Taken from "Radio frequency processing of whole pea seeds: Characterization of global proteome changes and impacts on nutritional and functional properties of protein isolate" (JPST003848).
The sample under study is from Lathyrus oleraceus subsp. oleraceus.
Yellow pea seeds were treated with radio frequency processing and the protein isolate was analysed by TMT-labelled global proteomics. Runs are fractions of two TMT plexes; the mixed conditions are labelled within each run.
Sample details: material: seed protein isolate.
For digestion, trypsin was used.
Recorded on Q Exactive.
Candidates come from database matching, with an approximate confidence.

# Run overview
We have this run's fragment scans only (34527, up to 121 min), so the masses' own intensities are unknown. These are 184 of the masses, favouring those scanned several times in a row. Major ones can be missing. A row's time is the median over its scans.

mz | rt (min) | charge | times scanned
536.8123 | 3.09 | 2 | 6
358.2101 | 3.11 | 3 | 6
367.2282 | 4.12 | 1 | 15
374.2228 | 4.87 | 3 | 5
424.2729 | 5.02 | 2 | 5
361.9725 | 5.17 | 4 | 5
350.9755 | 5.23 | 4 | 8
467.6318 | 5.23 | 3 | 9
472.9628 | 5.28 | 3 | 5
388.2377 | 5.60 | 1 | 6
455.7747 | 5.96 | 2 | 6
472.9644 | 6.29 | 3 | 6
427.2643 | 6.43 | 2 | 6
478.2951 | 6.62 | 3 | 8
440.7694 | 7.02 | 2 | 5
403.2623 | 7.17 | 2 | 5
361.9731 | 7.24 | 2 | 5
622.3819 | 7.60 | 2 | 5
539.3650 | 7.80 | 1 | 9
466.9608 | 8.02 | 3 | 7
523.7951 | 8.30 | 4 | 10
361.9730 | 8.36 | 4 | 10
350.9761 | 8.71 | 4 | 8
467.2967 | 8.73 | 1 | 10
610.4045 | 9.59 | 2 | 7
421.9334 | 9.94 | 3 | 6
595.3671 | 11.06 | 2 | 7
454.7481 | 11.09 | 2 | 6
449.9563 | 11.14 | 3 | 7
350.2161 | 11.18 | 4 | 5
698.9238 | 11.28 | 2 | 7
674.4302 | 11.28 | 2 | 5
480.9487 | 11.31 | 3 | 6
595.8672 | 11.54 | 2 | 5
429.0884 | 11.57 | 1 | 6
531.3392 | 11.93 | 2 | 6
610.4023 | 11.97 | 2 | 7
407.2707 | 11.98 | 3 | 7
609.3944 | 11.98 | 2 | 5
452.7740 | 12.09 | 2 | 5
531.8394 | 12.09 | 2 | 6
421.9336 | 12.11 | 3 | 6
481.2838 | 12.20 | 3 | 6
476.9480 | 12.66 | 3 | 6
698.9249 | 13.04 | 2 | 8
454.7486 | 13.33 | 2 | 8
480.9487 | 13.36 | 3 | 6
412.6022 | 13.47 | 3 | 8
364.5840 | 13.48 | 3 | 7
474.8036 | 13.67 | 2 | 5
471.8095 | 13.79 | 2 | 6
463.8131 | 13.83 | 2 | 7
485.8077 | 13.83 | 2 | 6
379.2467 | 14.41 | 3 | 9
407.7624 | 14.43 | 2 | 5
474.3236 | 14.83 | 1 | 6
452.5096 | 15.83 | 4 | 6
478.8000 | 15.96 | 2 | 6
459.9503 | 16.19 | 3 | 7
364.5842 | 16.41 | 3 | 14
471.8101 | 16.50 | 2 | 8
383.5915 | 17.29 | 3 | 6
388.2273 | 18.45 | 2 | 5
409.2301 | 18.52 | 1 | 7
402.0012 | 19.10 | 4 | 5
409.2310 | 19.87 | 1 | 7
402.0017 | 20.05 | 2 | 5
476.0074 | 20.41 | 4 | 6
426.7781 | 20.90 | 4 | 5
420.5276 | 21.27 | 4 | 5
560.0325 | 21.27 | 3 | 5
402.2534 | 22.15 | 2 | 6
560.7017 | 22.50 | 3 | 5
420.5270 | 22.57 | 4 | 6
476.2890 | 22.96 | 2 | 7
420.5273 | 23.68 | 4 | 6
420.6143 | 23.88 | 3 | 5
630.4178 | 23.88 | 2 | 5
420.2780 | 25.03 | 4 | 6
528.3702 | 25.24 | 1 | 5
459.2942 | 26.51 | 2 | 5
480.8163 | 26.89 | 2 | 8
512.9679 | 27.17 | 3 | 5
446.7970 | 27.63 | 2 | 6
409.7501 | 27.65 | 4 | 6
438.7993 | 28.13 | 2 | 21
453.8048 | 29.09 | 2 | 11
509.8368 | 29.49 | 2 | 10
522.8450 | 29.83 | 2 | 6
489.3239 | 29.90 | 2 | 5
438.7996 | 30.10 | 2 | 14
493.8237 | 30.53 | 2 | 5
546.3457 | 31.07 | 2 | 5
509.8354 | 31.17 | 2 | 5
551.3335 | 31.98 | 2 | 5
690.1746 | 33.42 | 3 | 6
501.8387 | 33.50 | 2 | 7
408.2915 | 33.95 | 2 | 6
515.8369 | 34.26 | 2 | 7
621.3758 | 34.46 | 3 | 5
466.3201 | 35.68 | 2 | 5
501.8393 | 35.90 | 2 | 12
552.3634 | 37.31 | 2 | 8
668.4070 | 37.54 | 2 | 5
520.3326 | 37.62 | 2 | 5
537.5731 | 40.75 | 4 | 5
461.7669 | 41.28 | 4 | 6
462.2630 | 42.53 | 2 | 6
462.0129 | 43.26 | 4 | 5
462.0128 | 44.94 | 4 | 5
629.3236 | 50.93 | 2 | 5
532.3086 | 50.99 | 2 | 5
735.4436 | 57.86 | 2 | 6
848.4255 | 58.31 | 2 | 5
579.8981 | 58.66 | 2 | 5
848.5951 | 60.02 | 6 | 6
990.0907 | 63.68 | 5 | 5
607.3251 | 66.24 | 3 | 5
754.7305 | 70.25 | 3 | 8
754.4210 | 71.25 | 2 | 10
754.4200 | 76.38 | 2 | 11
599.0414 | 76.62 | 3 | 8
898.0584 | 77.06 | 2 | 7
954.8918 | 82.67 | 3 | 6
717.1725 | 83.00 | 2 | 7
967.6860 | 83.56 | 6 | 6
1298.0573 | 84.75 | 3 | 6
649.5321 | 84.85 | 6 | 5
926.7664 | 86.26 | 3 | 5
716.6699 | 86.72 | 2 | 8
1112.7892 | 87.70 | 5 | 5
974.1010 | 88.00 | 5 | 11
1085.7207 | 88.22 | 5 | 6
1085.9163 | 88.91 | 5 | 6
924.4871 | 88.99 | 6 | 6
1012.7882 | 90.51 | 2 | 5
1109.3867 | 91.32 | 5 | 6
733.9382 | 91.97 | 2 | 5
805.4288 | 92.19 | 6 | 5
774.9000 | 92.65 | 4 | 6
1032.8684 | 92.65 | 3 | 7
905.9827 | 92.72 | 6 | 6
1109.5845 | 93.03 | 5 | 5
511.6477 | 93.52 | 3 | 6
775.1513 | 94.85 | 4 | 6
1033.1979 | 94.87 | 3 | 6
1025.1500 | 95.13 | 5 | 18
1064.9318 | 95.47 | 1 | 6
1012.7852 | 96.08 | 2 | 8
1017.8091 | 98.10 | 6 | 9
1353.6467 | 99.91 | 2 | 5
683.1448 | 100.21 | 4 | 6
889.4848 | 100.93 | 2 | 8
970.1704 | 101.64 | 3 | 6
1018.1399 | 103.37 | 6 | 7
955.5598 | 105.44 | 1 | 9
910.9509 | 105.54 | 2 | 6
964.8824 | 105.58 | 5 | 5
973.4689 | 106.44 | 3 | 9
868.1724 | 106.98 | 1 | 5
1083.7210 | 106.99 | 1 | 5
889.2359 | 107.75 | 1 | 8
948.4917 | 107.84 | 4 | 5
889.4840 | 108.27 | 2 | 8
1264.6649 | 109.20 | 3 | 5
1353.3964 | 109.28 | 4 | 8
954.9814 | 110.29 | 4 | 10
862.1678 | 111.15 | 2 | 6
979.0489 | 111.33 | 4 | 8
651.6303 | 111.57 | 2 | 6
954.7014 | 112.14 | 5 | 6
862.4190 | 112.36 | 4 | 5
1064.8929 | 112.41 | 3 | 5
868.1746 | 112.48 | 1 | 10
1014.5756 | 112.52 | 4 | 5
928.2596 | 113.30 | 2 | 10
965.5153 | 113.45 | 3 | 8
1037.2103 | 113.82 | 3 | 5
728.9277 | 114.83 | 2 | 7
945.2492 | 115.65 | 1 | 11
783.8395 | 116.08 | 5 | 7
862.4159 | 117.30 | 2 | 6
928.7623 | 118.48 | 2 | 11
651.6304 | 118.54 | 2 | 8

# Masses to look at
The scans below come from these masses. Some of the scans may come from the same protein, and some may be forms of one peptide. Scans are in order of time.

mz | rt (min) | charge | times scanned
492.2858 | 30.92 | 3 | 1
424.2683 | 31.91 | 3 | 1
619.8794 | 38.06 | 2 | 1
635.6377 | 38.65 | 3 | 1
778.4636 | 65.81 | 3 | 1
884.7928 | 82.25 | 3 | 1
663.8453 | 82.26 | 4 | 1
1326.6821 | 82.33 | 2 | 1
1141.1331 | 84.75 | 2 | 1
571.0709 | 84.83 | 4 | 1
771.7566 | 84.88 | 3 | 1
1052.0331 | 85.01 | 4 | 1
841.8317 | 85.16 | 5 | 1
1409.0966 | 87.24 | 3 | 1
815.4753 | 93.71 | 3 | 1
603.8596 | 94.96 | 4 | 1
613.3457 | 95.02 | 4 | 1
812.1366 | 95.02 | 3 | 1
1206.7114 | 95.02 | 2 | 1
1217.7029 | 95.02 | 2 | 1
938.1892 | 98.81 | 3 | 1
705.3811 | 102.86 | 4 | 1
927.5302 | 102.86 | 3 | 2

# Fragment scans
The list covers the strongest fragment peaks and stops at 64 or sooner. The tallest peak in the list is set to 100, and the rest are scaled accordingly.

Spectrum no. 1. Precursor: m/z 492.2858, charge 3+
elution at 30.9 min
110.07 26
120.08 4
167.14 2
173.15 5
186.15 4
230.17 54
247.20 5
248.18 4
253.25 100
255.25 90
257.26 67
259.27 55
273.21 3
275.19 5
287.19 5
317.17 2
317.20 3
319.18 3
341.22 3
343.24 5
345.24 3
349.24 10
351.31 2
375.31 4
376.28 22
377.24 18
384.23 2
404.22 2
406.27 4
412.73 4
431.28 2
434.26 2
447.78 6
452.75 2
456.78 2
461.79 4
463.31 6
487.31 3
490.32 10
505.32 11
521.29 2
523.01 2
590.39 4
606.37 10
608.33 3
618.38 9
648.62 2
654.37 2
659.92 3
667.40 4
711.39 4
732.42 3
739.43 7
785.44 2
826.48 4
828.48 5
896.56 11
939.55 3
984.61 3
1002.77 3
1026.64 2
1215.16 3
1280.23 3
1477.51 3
Ion assignments: 376.28 [y1 +K[+229.1629]], 505.32 [y2 +E], 606.37 [y3 +T], 377.24 [b1 +[+229.1629]-F], 490.32 [b2 +I], 618.38 [b3 +Q], 732.42 [b4 +N], 487.31 [y2-H2O], 349.24 [a1], 590.39 [a3], 110.07 [H immonium], 120.08 [F immonium], 230.17 [whole tag]
Hits:
1) [+229.1629]-FIQNHTEK[+229.1629] (0.99)

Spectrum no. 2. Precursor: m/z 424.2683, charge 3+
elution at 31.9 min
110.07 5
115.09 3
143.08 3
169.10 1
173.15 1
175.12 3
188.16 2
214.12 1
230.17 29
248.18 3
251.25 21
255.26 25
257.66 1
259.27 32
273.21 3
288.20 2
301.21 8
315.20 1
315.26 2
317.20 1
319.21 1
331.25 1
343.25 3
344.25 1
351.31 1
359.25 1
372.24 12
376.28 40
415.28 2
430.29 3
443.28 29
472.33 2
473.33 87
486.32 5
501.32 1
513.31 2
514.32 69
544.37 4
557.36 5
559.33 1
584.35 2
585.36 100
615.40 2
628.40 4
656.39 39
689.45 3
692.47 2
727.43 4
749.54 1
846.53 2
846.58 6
Ion assignments: 376.28 [y1 +K[+229.1629]], 473.33 [y2 +P], 544.37 [y3 +A], 615.40 [y4 +A], 301.21 [b1 +[+229.1629]-A], 372.24 [b2 +A], 443.28 [b3 +A], 514.32 [b4 +A], 585.36 [b5 +A], 656.39 [b6 +A], 727.43 [b7 +A], 359.25 [y1-NH3], 273.21 [a1], 344.25 [a2], 415.28 [a3], 486.32 [a4], 557.36 [a5], 628.40 [a6], 115.09 [int. AA-CO], 143.08 [int. AA], 169.10 [int. AP], 214.12 [int. AAA], 230.17 [whole tag]
Hits:
1) [+229.1629]-AAAAAAAAPK[+229.1629] (0.99)

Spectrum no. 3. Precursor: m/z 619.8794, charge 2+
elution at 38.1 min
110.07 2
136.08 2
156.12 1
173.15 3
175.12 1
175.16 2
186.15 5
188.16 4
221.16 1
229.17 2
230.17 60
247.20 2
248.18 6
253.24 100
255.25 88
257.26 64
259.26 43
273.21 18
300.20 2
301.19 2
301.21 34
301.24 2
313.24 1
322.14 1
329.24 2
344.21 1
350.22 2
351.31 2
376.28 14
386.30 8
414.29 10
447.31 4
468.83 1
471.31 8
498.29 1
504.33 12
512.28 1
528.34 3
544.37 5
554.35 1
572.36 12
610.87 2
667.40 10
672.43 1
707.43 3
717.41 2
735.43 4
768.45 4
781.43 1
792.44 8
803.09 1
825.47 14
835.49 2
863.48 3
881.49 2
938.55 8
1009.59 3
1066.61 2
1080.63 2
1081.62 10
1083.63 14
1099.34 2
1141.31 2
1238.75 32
Ion assignments: 376.28 [y1 +K[+229.1629]], 447.31 [y2 +A], 504.33 [y3 +G], 667.40 [y4 +Y], 768.45 [y5 +T], 825.47 [y6 +G], 938.55 [y7 +I], 301.21 [b1 +[+229.1629]-A], 414.29 [b2 +I], 471.31 [b3 +G], 572.36 [b4 +T], 735.43 [b5 +Y], 792.44 [b6 +G], 863.48 [b7 +A], 554.35 [b4-H2O], 717.41 [b5-H2O], 273.21 [a1], 386.30 [a2], 544.37 [a4], 707.43 [a5], 835.49 [a7], 610.87 [precursor-H2O(2+)], 1238.75 [precursor], 322.14 [int. GTY], 136.08 [Y immonium], 230.17 [whole tag]
Hits:
1) [+229.1629]-AIGTYGAK[+229.1629] (0.99)

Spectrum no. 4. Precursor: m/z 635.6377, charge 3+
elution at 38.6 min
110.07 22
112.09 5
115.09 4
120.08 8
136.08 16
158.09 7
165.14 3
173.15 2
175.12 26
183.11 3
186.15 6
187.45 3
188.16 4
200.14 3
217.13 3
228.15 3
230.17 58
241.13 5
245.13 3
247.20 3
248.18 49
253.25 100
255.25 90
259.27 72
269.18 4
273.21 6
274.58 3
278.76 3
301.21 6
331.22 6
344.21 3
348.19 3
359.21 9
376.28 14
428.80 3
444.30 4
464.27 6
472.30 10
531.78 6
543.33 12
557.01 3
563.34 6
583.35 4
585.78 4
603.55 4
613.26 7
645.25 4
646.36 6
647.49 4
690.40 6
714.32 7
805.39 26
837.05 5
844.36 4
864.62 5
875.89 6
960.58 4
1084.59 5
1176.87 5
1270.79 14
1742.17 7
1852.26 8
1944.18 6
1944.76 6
Ion assignments: 175.12 [y1 +R], 805.39 [y7], 531.78 [y9(2+) +TR], 301.21 [b1 +[+229.1629]-A], 464.27 [b2 +Y], 613.26 [b3 +C[+45.9877]], 714.32 [b4 +T], 158.09 [y1-NH3], 245.13 [y2-NH3], 273.21 [a1], 112.09 [R-NH3 immonium], 120.08 [F immonium], 136.08 [Y immonium], 230.17 [whole tag]
Hits:
1) [+229.1629]-AYC[+45.9877]TETRPFNQGSR (0.90)

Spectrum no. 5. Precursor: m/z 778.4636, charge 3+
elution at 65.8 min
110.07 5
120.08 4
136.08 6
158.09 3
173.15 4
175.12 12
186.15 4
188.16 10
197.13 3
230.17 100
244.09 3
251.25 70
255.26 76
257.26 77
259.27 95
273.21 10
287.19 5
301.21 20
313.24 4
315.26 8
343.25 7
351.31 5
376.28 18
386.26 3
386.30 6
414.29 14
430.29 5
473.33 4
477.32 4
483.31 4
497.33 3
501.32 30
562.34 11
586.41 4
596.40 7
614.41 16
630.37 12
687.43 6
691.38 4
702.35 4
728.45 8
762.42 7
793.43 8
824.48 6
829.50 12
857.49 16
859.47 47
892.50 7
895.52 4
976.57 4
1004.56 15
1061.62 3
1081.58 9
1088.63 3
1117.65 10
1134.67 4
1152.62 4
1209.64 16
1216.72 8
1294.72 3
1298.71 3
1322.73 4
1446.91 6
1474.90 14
Ion assignments: 376.28 [y1 +K[+229.1629]], 562.34 [y3 +GE], 691.38 [y4 +E], 762.42 [y5 +A], 859.47 [y6 +P], 1216.72 [y7 +K[+229.1629]], 301.21 [b1 +[+229.1629]-A], 414.29 [b2 +L], 501.32 [b3 +S], 614.41 [b4 +I], 728.45 [b5 +N], 857.49 [b6 +E], 1004.56 [b7 +F], 1117.65 [b8 +L], 1474.90 [b9 +K[+229.1629]], 483.31 [b3-H2O], 596.40 [b4-H2O], 273.21 [a1], 386.30 [a2], 473.33 [a3], 586.41 [a4], 829.50 [a6], 976.57 [a7], 1446.91 [a9], 120.08 [F immonium], 230.17 [whole tag]
Hits:
1) [+229.1629]-ALSINEFLK[+229.1629]PAEGEK[+229.1629] (0.99)

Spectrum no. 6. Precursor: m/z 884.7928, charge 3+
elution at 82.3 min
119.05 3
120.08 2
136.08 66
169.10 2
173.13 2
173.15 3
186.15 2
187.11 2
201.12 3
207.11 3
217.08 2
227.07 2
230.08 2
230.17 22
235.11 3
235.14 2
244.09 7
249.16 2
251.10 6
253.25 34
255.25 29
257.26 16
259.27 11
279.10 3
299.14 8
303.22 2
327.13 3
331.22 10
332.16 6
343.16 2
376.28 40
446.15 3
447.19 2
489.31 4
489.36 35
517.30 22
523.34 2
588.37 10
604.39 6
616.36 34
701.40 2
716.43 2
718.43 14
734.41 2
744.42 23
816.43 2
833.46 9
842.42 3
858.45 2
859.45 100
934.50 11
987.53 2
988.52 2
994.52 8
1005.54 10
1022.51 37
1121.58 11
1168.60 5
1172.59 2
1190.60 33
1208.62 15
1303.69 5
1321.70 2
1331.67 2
Ion assignments: 376.28 [y1 +K[+229.1629]], 489.36 [y2 +I], 604.39 [y3 +D], 718.43 [y4 +N], 833.46 [y5 +D], 934.50 [y6 +T], 1005.54 [y7 +A], 1168.60 [y8 +Y], 1331.67 [y9 +Y], 331.22 [b1 +[+229.1629]-T], 517.30 [b2 +W], 616.36 [b3 +V], 744.42 [b4 +Q], 859.45 [b5 +D], 1022.51 [b6 +Y], 1121.58 [b7 +V], 1208.62 [b8 +S], 1321.70 [b9 +L], 701.40 [y4-NH3], 816.43 [y5-NH3], 987.53 [y7-H2O], 988.52 [y7-NH3], 842.42 [b5-NH3], 1190.60 [b8-H2O], 1303.69 [b9-H2O], 303.22 [a1], 588.37 [a3], 716.43 [a4], 994.52 [a6], 169.10 [int. VS-H2O], 173.13 [int. SL-CO], 187.11 [int. VS], 201.12 [int. SL], 207.11 [int. YA-CO], 217.08 [int. TD], 230.08 [int. DN], 235.11 [int. YA], 244.09 [int. QD], 251.10 [int. DY-CO], 279.10 [int. DY], 299.14 [int. YY-CO], 327.13 [int. YY], 343.16 [int. VQD], 446.15 [int. TDND], 136.08 [Y immonium], 230.17 [whole tag]
Hits:
1) [+229.1629]-TWVQDYVSLYYATDNDIK[+229.1629] (0.99)

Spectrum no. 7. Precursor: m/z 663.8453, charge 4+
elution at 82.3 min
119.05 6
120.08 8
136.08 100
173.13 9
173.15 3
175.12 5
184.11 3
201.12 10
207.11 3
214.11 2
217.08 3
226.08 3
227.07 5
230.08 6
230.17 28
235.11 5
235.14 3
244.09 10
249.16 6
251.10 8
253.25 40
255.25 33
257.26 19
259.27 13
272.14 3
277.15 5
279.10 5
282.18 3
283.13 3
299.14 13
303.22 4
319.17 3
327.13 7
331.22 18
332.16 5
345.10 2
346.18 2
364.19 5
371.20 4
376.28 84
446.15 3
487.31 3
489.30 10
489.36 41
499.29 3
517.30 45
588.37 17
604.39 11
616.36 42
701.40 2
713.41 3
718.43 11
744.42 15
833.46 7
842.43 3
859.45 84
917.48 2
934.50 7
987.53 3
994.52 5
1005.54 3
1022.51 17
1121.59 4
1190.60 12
Same neutral mass as scan 6, in a different charge state and at about the same time. Recurring here: scan 6's b7, y1, y2, y3, y4, y5, y6 and y7.
Ion assignments: 376.28 [y1 +K[+229.1629]], 489.36 [y2 +I], 604.39 [y3 +D], 718.43 [y4 +N], 833.46 [y5 +D], 934.50 [y6 +T], 1005.54 [y7 +A], 331.22 [b1 +[+229.1629]-T], 517.30 [b2 +W], 616.36 [b3 +V], 744.42 [b4 +Q], 859.45 [b5 +D], 1022.51 [b6 +Y], 1121.59 [b7 +V], 701.40 [y4-NH3], 917.48 [y6-NH3], 987.53 [y7-H2O], 499.29 [b2-H2O], 842.43 [b5-NH3], 1190.60 [b8-H2O], 303.22 [a1], 489.30 [a2], 588.37 [a3], 994.52 [a6], 173.13 [int. SL-CO], 201.12 [int. SL], 207.11 [int. YA-CO], 217.08 [int. TD], 230.08 [int. DN], 235.11 [int. YA], 244.09 [int. QD], 249.16 [int. LY-CO], 251.10 [int. DY-CO], 277.15 [int. LY], 279.10 [int. DY], 299.14 [int. YY-CO], 327.13 [int. YY], 345.10 [int. DND], 346.18 [int. SLY-H2O], 364.19 [int. SLY], 446.15 [int. TDND], 136.08 [Y immonium], 230.17 [whole tag]
Hits:
1) [+229.1629]-TWVQDYVSLYYATDNDIK[+229.1629] (0.99)

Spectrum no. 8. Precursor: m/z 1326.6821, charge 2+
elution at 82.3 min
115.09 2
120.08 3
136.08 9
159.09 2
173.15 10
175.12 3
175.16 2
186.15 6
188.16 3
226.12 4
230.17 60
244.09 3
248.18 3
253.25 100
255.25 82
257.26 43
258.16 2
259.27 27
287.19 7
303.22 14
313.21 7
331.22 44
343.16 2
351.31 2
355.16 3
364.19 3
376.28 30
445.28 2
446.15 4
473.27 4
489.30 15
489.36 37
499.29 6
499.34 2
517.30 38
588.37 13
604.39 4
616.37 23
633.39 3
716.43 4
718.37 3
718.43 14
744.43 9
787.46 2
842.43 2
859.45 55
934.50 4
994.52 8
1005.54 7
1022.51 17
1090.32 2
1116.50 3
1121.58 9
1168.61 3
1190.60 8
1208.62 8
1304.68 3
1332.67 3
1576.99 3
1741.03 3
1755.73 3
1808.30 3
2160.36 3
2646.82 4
Same neutral mass as scan 7, in a different charge state and at about the same time. Shared peaks include that scan's b6, b7, y1, y2, y3, y4, y6 and y7.
Ion assignments: 376.28 [y1 +K[+229.1629]], 489.36 [y2 +I], 604.39 [y3 +D], 718.43 [y4 +N], 934.50 [y6 +TD], 1005.54 [y7 +A], 1168.61 [y8 +Y], 331.22 [b1 +[+229.1629]-T], 517.30 [b2 +W], 616.37 [b3 +V], 744.43 [b4 +Q], 859.45 [b5 +D], 1022.51 [b6 +Y], 1121.58 [b7 +V], 1208.62 [b8 +S], 499.29 [b2-H2O], 842.43 [b5-NH3], 1190.60 [b8-H2O], 1304.68 [b9-NH3], 303.22 [a1], 489.30 [a2], 588.37 [a3], 716.43 [a4], 994.52 [a6], 244.09 [int. QD], 343.16 [int. VQD], 364.19 [int. SLY], 446.15 [int. TDND], 136.08 [Y immonium], 159.09 [W immonium], 230.17 [whole tag]
Hits:
1) [+229.1629]-TWVQDYVSLYYATDNDIK[+229.1629] (0.99)

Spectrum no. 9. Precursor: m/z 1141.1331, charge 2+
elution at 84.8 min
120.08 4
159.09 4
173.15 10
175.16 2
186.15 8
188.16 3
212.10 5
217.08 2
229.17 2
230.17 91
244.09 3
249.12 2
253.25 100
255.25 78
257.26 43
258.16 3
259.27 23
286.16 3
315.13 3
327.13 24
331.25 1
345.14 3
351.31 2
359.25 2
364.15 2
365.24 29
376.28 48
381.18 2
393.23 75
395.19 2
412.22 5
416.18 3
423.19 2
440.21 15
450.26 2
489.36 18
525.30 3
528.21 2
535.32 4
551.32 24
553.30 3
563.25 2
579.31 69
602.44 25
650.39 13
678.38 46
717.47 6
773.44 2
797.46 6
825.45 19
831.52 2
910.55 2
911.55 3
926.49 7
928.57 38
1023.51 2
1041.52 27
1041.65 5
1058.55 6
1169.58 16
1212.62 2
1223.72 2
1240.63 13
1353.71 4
Ion assignments: 376.28 [y1 +K[+229.1629]], 489.36 [y2 +I], 602.44 [y3 +L], 717.47 [y4 +D], 831.52 [y5 +N], 928.57 [y6 +P], 1041.65 [y7 +L], 393.23 [b1 +[+229.1629]-Y], 579.31 [b2 +W], 678.38 [b3 +V], 825.45 [b4 +F], 926.49 [b5 +T], 1041.52 [b6 +D], 1169.58 [b7 +Q], 1240.63 [b8 +A], 1353.71 [b9 +L], 359.25 [y1-NH3], 910.55 [y6-H2O], 911.55 [y6-NH3], 1223.72 [y9-NH3], 1023.51 [b6-H2O], 365.24 [a1], 551.32 [a2], 650.39 [a3], 797.46 [a4], 1212.62 [a8], 212.10 [int. PN], 217.08 [int. TD], 244.09 [int. DQ], 249.12 [int. FT], 258.16 [int. WV-CO], 286.16 [int. WV], 315.13 [int. DQA], 327.13 [int. PND], 345.14 [int. TDQ], 364.15 [int. FTD], 416.18 [int. TDQA], 440.21 [int. LPND], 553.30 [int. PNDLI], 120.08 [F immonium], 159.09 [W immonium], 230.17 [whole tag]
Hits:
1) [+229.1629]-YWVFTDQALPNDLIK[+229.1629] (0.99)

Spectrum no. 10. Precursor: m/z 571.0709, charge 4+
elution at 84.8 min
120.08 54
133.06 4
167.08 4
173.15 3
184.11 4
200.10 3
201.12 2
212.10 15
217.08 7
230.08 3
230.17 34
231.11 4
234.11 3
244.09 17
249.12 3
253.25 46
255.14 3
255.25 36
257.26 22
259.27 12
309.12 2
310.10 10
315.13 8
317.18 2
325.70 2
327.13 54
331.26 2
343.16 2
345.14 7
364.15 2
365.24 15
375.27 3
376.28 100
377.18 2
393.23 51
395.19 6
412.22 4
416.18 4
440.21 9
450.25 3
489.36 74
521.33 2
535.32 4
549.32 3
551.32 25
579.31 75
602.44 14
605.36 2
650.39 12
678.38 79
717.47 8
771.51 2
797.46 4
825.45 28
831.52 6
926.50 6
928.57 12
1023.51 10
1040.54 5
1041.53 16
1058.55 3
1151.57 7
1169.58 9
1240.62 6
The same neutral mass as scan 9, in a different charge state and at about the same time. Recurring here: that scan's b7, b8, y1, y2, y3, y4, y5 and y6.
Ion assignments: 376.28 [y1 +K[+229.1629]], 489.36 [y2 +I], 602.44 [y3 +L], 717.47 [y4 +D], 831.52 [y5 +N], 928.57 [y6 +P], 521.33 [y7(2+) +L], 393.23 [b1 +[+229.1629]-Y], 579.31 [b2 +W], 678.38 [b3 +V], 825.45 [b4 +F], 926.50 [b5 +T], 1041.53 [b6 +D], 1169.58 [b7 +Q], 1240.62 [b8 +A], 1023.51 [b6-H2O], 1151.57 [b7-H2O], 365.24 [a1], 551.32 [a2], 650.39 [a3], 797.46 [a4], 184.11 [int. PN-CO], 200.10 [int. QA], 212.10 [int. PN], 217.08 [int. TD], 230.08 [int. ND], 231.11 [int. FT-H2O], 244.09 [int. DQ], 249.12 [int. FT], 315.13 [int. DQA], 327.13 [int. PND], 343.16 [int. NDL], 345.14 [int. TDQ], 364.15 [int. FTD], 416.18 [int. TDQA], 440.21 [int. LPND], 120.08 [F immonium], 230.17 [whole tag]
Hits:
1) [+229.1629]-YWVFTDQALPNDLIK[+229.1629] (0.99)

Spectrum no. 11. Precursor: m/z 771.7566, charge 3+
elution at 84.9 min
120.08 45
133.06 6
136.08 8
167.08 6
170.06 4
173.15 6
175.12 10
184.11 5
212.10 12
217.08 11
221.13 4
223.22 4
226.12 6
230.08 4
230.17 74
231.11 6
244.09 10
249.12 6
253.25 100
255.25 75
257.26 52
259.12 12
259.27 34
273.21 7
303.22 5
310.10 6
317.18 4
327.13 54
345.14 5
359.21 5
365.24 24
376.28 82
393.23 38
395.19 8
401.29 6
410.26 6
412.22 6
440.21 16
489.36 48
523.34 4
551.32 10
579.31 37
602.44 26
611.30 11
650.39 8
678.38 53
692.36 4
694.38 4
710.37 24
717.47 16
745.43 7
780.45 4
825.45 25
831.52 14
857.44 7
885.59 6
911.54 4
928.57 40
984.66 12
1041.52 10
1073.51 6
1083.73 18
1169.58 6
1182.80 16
Ion assignments: -
Hits: unknown

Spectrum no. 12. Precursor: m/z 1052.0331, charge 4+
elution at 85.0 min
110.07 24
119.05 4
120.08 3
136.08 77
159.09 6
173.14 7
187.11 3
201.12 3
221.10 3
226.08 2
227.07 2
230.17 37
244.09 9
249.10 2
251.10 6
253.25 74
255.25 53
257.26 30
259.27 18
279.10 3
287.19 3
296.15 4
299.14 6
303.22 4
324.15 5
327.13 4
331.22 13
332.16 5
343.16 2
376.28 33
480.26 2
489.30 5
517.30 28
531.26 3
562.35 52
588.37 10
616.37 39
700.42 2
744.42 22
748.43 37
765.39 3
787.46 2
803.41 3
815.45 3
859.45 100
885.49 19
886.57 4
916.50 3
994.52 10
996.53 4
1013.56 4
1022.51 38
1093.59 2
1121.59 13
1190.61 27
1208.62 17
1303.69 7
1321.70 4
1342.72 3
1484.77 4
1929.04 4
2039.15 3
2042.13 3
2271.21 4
Against scan 6, the neutral mass is about 1552.75 Da heavier. The peaks in common include scan 6's b3, b4, b5, b6, b7, b8, b9 and y1. Shifted by that mass: that scan's y2 to 2042.13 (y12 here), y4 to 2271.21 (y14 here).
Ion assignments: 376.28 [y1 +K[+229.1629]], 562.35 [y2 +W], 748.43 [y3 +W], 885.49 [y4 +H], 1013.56 [y5 +Q], 1342.72 [y8 +SEL], 1929.04 [y11 +K[+229.1629]ND], 2042.13 [y12 +I], 2271.21 [y14 +ND], 331.22 [b1 +[+229.1629]-T], 517.30 [b2 +W], 616.37 [b3 +V], 744.42 [b4 +Q], 859.45 [b5 +D], 1022.51 [b6 +Y], 1121.59 [b7 +V], 1208.62 [b8 +S], 1321.70 [b9 +L], 1484.77 [b10 +Y], 996.53 [y5-NH3], 1190.61 [b8-H2O], 1303.69 [b9-H2O], 303.22 [a1], 489.30 [a2], 588.37 [a3], 994.52 [a6], 1093.59 [a7], 187.11 [int. VS], 201.12 [int. SL], 244.09 [int. QD], 251.10 [int. DY-CO], 279.10 [int. DY], 296.15 [int. HW-CO], 299.14 [int. YY-CO], 324.15 [int. HW], 327.13 [int. YY], 343.16 [int. VQD], 700.42 [int. NDIK[+229.1629]], 110.07 [H immonium], 136.08 [Y immonium], 159.09 [W immonium], 230.17 [whole tag]
Hits:
1) [+229.1629]-TWVQDYVSLYYATDNDIK[+229.1629]NDSELQHWWK[+229.1629] (0.99)

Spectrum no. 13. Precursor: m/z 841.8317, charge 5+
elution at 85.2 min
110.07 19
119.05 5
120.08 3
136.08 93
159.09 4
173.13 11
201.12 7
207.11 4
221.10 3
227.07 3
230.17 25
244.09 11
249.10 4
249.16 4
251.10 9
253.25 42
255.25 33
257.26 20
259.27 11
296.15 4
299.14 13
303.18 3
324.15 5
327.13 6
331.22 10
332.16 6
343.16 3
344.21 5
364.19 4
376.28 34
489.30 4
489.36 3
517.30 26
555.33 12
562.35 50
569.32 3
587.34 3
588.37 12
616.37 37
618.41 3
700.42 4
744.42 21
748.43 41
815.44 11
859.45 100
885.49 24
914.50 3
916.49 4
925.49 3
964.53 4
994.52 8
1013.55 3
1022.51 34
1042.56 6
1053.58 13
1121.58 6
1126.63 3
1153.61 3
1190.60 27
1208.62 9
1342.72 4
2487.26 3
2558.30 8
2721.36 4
The same neutral mass as scan 12, at another charge and at about the same time. Recurring here: that scan's b7, b8, y1, y2, y3, y4, y5 and y8.
Ion assignments: 376.28 [y1 +K[+229.1629]], 562.35 [y2 +W], 748.43 [y3 +W], 885.49 [y4 +H], 1013.55 [y5 +Q], 1126.63 [y6 +L], 1342.72 [y8 +SE], 2487.26 [y16], 2558.30 [y17 +A], 2721.36 [y18 +Y], 331.22 [b1 +[+229.1629]-T], 517.30 [b2 +W], 616.37 [b3 +V], 744.42 [b4 +Q], 859.45 [b5 +D], 1022.51 [b6 +Y], 1121.58 [b7 +V], 1208.62 [b8 +S], 1190.60 [b8-H2O], 489.30 [a2], 588.37 [a3], 994.52 [a6], 173.13 [int. SL-CO], 201.12 [int. SL], 244.09 [int. QD], 296.15 [int. HW-CO], 299.14 [int. YY-CO], 324.15 [int. HW], 327.13 [int. YY], 343.16 [int. VQD], 364.19 [int. SLY], 587.34 [int. K[+229.1629]ND], 700.42 [int. NDIK[+229.1629]], 110.07 [H immonium], 136.08 [Y immonium], 159.09 [W immonium], 230.17 [whole tag]
Hits:
1) [+229.1629]-TWVQDYVSLYYATDNDIK[+229.1629]NDSELQHWWK[+229.1629] (0.99)

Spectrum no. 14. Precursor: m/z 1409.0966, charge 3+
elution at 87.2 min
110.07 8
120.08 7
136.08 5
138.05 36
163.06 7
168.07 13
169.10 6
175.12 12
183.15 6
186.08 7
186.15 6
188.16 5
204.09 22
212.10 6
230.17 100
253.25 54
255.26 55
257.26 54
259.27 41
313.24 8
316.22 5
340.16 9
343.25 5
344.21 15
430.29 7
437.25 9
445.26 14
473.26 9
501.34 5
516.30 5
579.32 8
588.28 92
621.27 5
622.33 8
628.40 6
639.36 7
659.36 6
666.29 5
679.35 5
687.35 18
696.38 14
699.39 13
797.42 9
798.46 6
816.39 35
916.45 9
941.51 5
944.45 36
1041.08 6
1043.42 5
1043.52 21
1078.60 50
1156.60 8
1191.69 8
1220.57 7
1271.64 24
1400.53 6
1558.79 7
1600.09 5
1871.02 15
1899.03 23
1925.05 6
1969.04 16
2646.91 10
Ion assignments: 175.12 [y1 +R], 588.28 [y5], 816.39 [y7 +DL], 1043.52 [y9 +QV], 622.33 [y11(2+) +LS], 679.35 [y12(2+) +N], 343.25 [b1 +[+229.1629]-L], 1969.04 [b29(2+)], 120.08 [F immonium], 230.17 [whole tag]
Hits:
1) [+229.1629]-LNLSFNK[+229.1629]LEGEVPM[+15.9949]K[+229.1629]GIFM[+15.9949]NLSQVDLQGNNR (0.60)
2) none of these (0.40)

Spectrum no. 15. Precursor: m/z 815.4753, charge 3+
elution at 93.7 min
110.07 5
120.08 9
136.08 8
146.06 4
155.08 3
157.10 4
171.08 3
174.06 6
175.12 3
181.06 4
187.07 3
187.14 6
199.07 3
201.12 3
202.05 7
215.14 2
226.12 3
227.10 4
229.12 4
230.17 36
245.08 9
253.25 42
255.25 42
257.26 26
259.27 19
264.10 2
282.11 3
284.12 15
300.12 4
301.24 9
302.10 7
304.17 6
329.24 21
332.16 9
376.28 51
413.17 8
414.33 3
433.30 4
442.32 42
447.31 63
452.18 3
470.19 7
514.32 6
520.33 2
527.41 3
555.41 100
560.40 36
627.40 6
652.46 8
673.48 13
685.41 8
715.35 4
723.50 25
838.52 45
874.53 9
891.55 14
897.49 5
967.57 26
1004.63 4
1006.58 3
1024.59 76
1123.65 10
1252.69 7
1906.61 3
Ion assignments: 376.28 [y1 +K[+229.1629]], 447.31 [y2 +A], 560.40 [y3 +L], 673.48 [y4 +L], 891.55 [y5 +W[+31.9898]], 1004.63 [y6 +I], 329.24 [b1 +[+229.1629]-V], 442.32 [b2 +I], 555.41 [b3 +L], 652.46 [b4 +P], 723.50 [b5 +A], 838.52 [b6 +D], 967.57 [b7 +E], 1024.59 [b8 +G], 1123.65 [b9 +V], 1252.69 [b10 +E], 874.53 [y5-NH3], 1006.58 [b8-H2O], 301.24 [a1], 414.33 [a2], 527.41 [a3], 157.10 [int. GV], 187.07 [int. AD], 187.14 [int. TI-CO], 201.12 [int. VE-CO], 215.14 [int. TI], 229.12 [int. VE], 245.08 [int. DE], 284.12 [int. PAD], 302.10 [int. DEG], 304.17 [int. IW[+31.9898]-CO], 332.16 [int. IW[+31.9898]], 413.17 [int. PADE], 470.19 [int. PADEG], 230.17 [whole tag]
Hits:
1) [+229.1629]-VILPADEGVESTIW[+31.9898]LLAK[+229.1629] (0.90)

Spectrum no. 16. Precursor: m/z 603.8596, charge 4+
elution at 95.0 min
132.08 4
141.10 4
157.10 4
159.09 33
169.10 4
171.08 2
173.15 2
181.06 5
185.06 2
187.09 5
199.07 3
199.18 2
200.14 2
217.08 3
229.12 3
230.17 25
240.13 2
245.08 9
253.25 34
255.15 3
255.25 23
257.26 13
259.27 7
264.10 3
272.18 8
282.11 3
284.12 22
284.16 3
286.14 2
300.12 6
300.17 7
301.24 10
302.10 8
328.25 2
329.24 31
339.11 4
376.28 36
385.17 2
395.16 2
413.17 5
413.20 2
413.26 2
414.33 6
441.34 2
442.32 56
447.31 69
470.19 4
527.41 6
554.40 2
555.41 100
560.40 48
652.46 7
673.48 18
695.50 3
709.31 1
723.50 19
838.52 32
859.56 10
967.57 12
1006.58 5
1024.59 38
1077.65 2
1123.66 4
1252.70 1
Compared with scan 15, the neutral mass is about 31.99 Da lighter. Shared peaks include scan 15's b7, b8, b9, b10, y1, y2, y3 and y4. Shifted by that mass: that scan's y5 to 859.56.
Ion assignments: 376.28 [y1 +K[+229.1629]], 447.31 [y2 +A], 560.40 [y3 +L], 673.48 [y4 +L], 859.56 [y5 +W], 329.24 [b1 +[+229.1629]-V], 442.32 [b2 +I], 555.41 [b3 +L], 652.46 [b4 +P], 723.50 [b5 +A], 838.52 [b6 +D], 967.57 [b7 +E], 1024.59 [b8 +G], 1123.66 [b9 +V], 1252.70 [b10 +E], 1006.58 [b8-H2O], 301.24 [a1], 414.33 [a2], 527.41 [a3], 695.50 [a5], 141.10 [int. PA-CO], 157.10 [int. GV], 169.10 [int. PA], 199.07 [int. ES-H2O], 217.08 [int. ES], 229.12 [int. VE], 245.08 [int. DE], 272.18 [int. IW-CO], 284.12 [int. PAD], 286.14 [int. EGV], 300.17 [int. IW], 302.10 [int. DEG], 413.17 [int. PADE], 413.26 [int. IWL], 470.19 [int. PADEG], 159.09 [W immonium], 230.17 [whole tag]
Hits:
1) [+229.1629]-VILPADEGVESTIWLLAK[+229.1629] (0.99)

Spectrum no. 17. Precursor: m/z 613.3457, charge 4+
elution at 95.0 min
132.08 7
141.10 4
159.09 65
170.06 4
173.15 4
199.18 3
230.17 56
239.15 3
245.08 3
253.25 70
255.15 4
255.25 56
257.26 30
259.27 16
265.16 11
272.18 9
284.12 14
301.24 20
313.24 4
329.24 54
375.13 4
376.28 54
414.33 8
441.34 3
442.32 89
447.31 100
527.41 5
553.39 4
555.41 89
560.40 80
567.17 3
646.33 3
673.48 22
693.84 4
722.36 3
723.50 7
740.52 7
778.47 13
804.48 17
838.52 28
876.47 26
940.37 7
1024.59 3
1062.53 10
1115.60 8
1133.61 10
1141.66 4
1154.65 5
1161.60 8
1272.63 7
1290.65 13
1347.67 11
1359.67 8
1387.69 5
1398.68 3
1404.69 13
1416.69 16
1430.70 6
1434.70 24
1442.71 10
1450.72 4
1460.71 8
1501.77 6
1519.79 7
Relative to scan 16, this peptide measures about 37.94 Da heavier. The peaks in common include that scan's b2, b3, b5, b6, y1, y2, y3 and y4. Moved by the same mass: that scan's b8 to 1062.53, b9 to 1161.60, b10 to 1290.65.
Ion assignments: 376.28 [y1 +K[+229.1629]], 447.31 [y2 +A], 560.40 [y3 +L], 673.48 [y4 +L], 329.24 [b1 +[+229.1629]-V], 442.32 [b2 +I], 555.41 [b3 +L], 723.50 [b5 +PA], 838.52 [b6 +D], 1062.53 [b8 +E[+37.9469]G], 1161.60 [b9 +V], 1290.65 [b10 +E], 1272.63 [b10-H2O], 1359.67 [b11-H2O], 1460.71 [b12-H2O], 301.24 [a1], 414.33 [a2], 527.41 [a3], 1133.61 [a9], 284.12 [int. PAD], 159.09 [W immonium], 230.17 [whole tag]
Hits:
1) [+229.1629]-VILPADEGVESTIWLLAK[+229.1629] with a calcium ion in place of two protons (+37.947 Da) (unlocalised) (0.90)

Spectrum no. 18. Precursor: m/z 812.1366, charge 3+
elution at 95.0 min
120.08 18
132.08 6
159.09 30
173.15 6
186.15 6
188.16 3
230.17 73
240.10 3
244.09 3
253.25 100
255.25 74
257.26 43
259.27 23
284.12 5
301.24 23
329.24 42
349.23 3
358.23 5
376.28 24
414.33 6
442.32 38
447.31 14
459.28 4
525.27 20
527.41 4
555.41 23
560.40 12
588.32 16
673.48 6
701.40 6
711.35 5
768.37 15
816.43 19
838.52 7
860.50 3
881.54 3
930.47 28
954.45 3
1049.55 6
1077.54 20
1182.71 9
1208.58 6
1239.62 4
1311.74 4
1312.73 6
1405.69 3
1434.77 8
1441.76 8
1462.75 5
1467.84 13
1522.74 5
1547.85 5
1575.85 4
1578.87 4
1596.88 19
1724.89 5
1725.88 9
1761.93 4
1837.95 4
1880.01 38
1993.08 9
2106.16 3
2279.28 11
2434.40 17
Compared with scan 16, this peptide measures about 21.98 Da heavier. Recurring here: that scan's b1, b2, b3, b6, y1, y2, y3 and y4.
Ion assignments: 376.28 [y1 +K[+229.1629]], 447.31 [y2 +A], 560.40 [y3 +L], 673.48 [y4 +L], 1311.74 [y9], 1467.84 [y11 +GV], 1596.88 [y12 +E], 1880.01 [y15 +PAD], 1993.08 [y16 +L], 2106.16 [y17 +I], 329.24 [b1 +[+229.1629]-V], 442.32 [b2 +I], 555.41 [b3 +L], 838.52 [b6 +PAD], 1462.75 [b12], 1575.85 [b13 +I], 1761.93 [b14 +W], 1578.87 [y12-H2O], 301.24 [a1], 414.33 [a2], 527.41 [a3], 1434.77 [a12], 1547.85 [a13], 2434.40 [precursor], 284.12 [int. PAD], 159.09 [W immonium], 230.17 [whole tag]
Hits:
1) [+229.1629]-VILPADEGVESTIWLLAK[+229.1629] and a sodium ion in place of a proton (+21.982 Da), position not fixed by the fragments (0.90)

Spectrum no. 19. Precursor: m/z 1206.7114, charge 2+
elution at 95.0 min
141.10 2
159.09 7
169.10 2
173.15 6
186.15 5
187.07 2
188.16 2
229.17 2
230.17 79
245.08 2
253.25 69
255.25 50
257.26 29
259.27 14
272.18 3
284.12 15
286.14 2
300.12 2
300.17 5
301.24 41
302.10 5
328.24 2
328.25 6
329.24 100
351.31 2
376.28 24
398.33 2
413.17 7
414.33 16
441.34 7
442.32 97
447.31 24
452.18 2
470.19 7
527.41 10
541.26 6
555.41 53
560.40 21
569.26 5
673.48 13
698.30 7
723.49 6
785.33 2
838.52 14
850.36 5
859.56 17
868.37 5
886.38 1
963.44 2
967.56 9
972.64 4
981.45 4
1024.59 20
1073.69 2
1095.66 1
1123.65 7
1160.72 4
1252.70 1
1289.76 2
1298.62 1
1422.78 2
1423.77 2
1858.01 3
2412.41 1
The same neutral mass as scan 16, at another charge and at about the same time. Shared peaks include that scan's b8, b9, b10, y1, y2, y3, y4 and y5.
Ion assignments: 376.28 [y1 +K[+229.1629]], 447.31 [y2 +A], 560.40 [y3 +L], 673.48 [y4 +L], 859.56 [y5 +W], 972.64 [y6 +I], 1073.69 [y7 +T], 1160.72 [y8 +S], 1289.76 [y9 +E], 1858.01 [y15], 329.24 [b1 +[+229.1629]-V], 442.32 [b2 +I], 555.41 [b3 +L], 723.49 [b5 +PA], 838.52 [b6 +D], 967.56 [b7 +E], 1024.59 [b8 +G], 1123.65 [b9 +V], 1252.70 [b10 +E], 1422.78 [b12-H2O], 301.24 [a1], 414.33 [a2], 527.41 [a3], 1095.66 [a9], 2412.41 [precursor], 141.10 [int. PA-CO], 169.10 [int. PA], 187.07 [int. AD], 245.08 [int. DE], 272.18 [int. IW-CO], 284.12 [int. PAD], 286.14 [int. EGV], 300.17 [int. IW], 302.10 [int. DEG], 413.17 [int. PADE], 470.19 [int. PADEG], 569.26 [int. PADEGV], 159.09 [W immonium], 230.17 [whole tag]
Hits:
1) [+229.1629]-VILPADEGVESTIWLLAK[+229.1629] (0.99)

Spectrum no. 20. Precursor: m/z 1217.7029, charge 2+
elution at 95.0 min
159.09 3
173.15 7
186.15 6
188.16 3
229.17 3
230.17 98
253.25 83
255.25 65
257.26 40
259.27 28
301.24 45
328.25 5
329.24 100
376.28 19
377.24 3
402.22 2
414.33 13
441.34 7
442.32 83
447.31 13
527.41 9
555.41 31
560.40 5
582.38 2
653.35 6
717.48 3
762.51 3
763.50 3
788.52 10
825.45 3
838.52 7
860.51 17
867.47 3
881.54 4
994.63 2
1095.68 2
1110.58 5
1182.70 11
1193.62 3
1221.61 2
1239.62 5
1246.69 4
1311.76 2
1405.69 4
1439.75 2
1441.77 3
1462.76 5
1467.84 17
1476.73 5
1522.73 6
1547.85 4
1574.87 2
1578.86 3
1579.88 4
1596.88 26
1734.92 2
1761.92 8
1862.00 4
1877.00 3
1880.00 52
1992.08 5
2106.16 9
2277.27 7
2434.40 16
Same neutral mass and time as scan 18, whose b14, y2, y3, y9, y11, y12, y15 and y17 are here too. So it is probably the same peptide, though this scan can't settle it alone.
Ion assignments: -
Hits: no reliable match

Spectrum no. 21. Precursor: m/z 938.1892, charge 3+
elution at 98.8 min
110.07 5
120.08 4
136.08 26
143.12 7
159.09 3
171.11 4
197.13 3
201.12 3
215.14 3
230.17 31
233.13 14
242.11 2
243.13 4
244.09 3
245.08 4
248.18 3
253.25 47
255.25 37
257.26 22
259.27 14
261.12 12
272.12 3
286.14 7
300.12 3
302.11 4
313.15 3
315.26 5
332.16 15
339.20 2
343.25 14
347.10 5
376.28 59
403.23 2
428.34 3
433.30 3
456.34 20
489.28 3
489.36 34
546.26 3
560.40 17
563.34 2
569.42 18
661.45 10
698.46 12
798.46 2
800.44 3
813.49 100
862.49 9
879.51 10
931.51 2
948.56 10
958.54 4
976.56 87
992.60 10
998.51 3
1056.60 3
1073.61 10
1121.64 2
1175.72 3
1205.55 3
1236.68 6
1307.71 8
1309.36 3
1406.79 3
Ion assignments: 376.28 [y1 +K[+229.1629]], 489.36 [y2 +I], 560.40 [y3 +A], 661.45 [y4 +T], 879.51 [y5 +W[+31.9898]], 992.60 [y6 +I], 1121.64 [y7 +E], 343.25 [b1 +[+229.1629]-L], 456.34 [b2 +L], 569.42 [b3 +I], 698.46 [b4 +E], 813.49 [b5 +D], 976.56 [b6 +Y], 1073.61 [b7 +P], 1236.68 [b8 +Y], 1307.71 [b9 +A], 862.49 [y5-NH3], 958.54 [b6-H2O], 315.26 [a1], 428.34 [a2], 948.56 [a6], 143.12 [int. AV-CO], 171.11 [int. AV], 215.14 [int. IE-CO], 233.13 [int. YP-CO], 243.13 [int. IE], 245.08 [int. ED], 261.12 [int. YP], 272.12 [int. VDG], 286.14 [int. AVD], 332.16 [int. IW[+31.9898]], 546.26 [int. PYAVD], 136.08 [Y immonium], 159.09 [W immonium], 230.17 [whole tag]
Hits:
1) [+229.1629]-LLIEDYPYAVDGLEIW[+31.9898]TAIK[+229.1629] (0.90)

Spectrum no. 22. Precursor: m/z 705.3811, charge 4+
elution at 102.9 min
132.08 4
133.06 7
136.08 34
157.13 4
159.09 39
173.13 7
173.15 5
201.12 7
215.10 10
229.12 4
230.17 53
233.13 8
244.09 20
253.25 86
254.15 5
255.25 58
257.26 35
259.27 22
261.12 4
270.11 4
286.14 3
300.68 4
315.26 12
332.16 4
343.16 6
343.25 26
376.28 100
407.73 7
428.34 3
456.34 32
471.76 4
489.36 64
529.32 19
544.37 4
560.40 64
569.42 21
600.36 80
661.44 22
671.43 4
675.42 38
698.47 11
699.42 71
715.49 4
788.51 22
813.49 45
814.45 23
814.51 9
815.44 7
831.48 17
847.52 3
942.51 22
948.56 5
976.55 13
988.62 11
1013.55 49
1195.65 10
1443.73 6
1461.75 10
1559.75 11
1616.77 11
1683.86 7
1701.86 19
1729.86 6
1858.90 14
Ion assignments: -
Hits: not identified

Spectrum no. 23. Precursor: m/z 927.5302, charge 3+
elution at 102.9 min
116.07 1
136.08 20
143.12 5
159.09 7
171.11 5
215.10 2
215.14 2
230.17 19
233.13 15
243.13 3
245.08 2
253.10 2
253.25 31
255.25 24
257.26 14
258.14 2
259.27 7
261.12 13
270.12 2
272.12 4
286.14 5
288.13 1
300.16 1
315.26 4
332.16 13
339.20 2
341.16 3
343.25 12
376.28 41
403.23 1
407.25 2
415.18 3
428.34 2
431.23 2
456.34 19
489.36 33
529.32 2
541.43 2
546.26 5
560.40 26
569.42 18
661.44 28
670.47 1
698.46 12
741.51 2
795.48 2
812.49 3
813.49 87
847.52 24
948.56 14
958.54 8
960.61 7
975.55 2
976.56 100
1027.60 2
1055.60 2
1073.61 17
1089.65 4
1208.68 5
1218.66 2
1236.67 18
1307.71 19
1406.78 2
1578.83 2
Compared with scan 21, the neutral mass is about 31.98 Da lighter. Recurring here: scan 21's b6, b7, b8, b9, y1, y2, y3 and y4. Shifted by that mass: that scan's y5 to 847.52, y6 to 960.61, y7 to 1089.65.
Ion assignments: 376.28 [y1 +K[+229.1629]], 489.36 [y2 +I], 560.40 [y3 +A], 661.44 [y4 +T], 847.52 [y5 +W], 960.61 [y6 +I], 1089.65 [y7 +E], 343.25 [b1 +[+229.1629]-L], 456.34 [b2 +L], 569.42 [b3 +I], 698.46 [b4 +E], 813.49 [b5 +D], 976.56 [b6 +Y], 1073.61 [b7 +P], 1236.67 [b8 +Y], 1307.71 [b9 +A], 1406.78 [b10 +V], 1578.83 [b12 +DG], 795.48 [b5-H2O], 958.54 [b6-H2O], 1055.60 [b7-H2O], 1218.66 [b8-H2O], 315.26 [a1], 428.34 [a2], 541.43 [a3], 670.47 [a4], 948.56 [a6], 1208.68 [a8], 143.12 [int. AV-CO], 171.11 [int. AV], 215.10 [int. VD], 215.14 [int. IE-CO], 233.13 [int. YP-CO], 243.13 [int. IE], 245.08 [int. ED], 261.12 [int. YP], 270.12 [int. WT-H2O], 272.12 [int. VDG], 286.14 [int. AVD], 288.13 [int. WT], 300.16 [int. GLE], 332.16 [int. PYA], 415.18 [int. DGLE], 431.23 [int. PYAV], 546.26 [int. PYAVD], 136.08 [Y immonium], 159.09 [W immonium], 230.17 [whole tag]
Hits:
1) [+229.1629]-LLIEDYPYAVDGLEIWTAIK[+229.1629] (0.90)

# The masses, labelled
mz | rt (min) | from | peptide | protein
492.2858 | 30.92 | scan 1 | [+229.1629]-FIQNHTEK[+229.1629] | Methylthioribose-1-phosphate isomerase (A0A9D5BKZ2)
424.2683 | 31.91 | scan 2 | [+229.1629]-AAAAAAAAPK[+229.1629] | Hyaluronan/mRNA-binding protein domain-containing protein (A0A9D5AT22)
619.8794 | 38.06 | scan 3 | [+229.1629]-AIGTYGAK[+229.1629] | Methylthioribose-1-phosphate isomerase (A0A9D5BKZ2)
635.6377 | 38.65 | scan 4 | [+229.1629]-AYC[+45.9877]TETRPFNQGSR | Methylthioribose-1-phosphate isomerase (A0A9D5BKZ2)
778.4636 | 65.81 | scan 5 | [+229.1629]-ALSINEFLK[+229.1629]PAEGEK[+229.1629] | Hyaluronan/mRNA-binding protein domain-containing protein (A0A9D5AT22)
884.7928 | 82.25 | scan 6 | [+229.1629]-TWVQDYVSLYYATDNDIK[+229.1629] | LOX1.2
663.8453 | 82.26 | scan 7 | [+229.1629]-TWVQDYVSLYYATDNDIK[+229.1629] | LOX1.2
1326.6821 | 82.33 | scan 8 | [+229.1629]-TWVQDYVSLYYATDNDIK[+229.1629] | LOX1.2
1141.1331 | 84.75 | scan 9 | [+229.1629]-YWVFTDQALPNDLIK[+229.1629] | LOX1.2
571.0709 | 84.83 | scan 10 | [+229.1629]-YWVFTDQALPNDLIK[+229.1629] | LOX1.2
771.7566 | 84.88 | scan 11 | unlabelled | -
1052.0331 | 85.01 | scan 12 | [+229.1629]-TWVQDYVSLYYATDNDIK[+229.1629]NDSELQHWWK[+229.1629] | LOX1.2
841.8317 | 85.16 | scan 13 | [+229.1629]-TWVQDYVSLYYATDNDIK[+229.1629]NDSELQHWWK[+229.1629] | LOX1.2
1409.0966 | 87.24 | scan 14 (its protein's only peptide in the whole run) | [+229.1629]-LNLSFNK[+229.1629]LEGEVPM[+15.9949]K[+229.1629]GIFM[+15.9949]NLSQVDLQGNNR (uncertain) | non-specific serine/threonine protein kinase (A0A9D5AH73), if the peptide is right (rests on one peptide)
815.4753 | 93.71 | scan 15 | [+229.1629]-VILPADEGVESTIW[+31.9898]LLAK[+229.1629] | LOX1.2
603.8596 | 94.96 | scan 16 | [+229.1629]-VILPADEGVESTIWLLAK[+229.1629] | LOX1.2
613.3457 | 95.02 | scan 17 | [+229.1629]-VILPADEGVESTIWLLAK[+229.1629] with a calcium ion in place of two protons (+37.947 Da); the site is not settled | LOX1.2
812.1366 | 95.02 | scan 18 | [+229.1629]-VILPADEGVESTIWLLAK[+229.1629], carrying a sodium ion in place of a proton (+21.982 Da) at an undetermined site | LOX1.2
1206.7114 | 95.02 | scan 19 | [+229.1629]-VILPADEGVESTIWLLAK[+229.1629] | LOX1.2
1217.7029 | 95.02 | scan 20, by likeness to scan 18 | [+229.1629]-VILPADEGVESTIWLLAK[+229.1629] and a sodium ion in place of a proton (+21.982 Da), position not fixed by the fragments | LOX1.2
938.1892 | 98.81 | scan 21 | [+229.1629]-LLIEDYPYAVDGLEIW[+31.9898]TAIK[+229.1629] | LOX1.2
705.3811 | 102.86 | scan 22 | unlabelled | -
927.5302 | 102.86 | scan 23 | [+229.1629]-LLIEDYPYAVDGLEIWTAIK[+229.1629] | LOX1.2

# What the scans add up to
- Scans 1, 3 and 4: 3 peptides of Methylthioribose-1-phosphate isomerase (KIW84_013725, A0A9D5BKZ2). These scans cover residues 150-165 and 203-216 of its 615 residues.
- Scans 2 and 5: 2 peptides of Hyaluronan/mRNA-binding protein domain-containing protein (KIW84_046335, A0A9D5AT22). These scans cover residues 28-37 and 314-328 of its 378 residues.
- Scans 6, 7, 8, 9, 10, 12, 13, 15, 16, 17, 18, 19, 21 and 23: 5 peptides of Seed linoleate 9S-lipoxygenase-2 (LOX1.2, P14856). These scans cover residues 491-508, 599-613 and 629-676 of its 864 residues.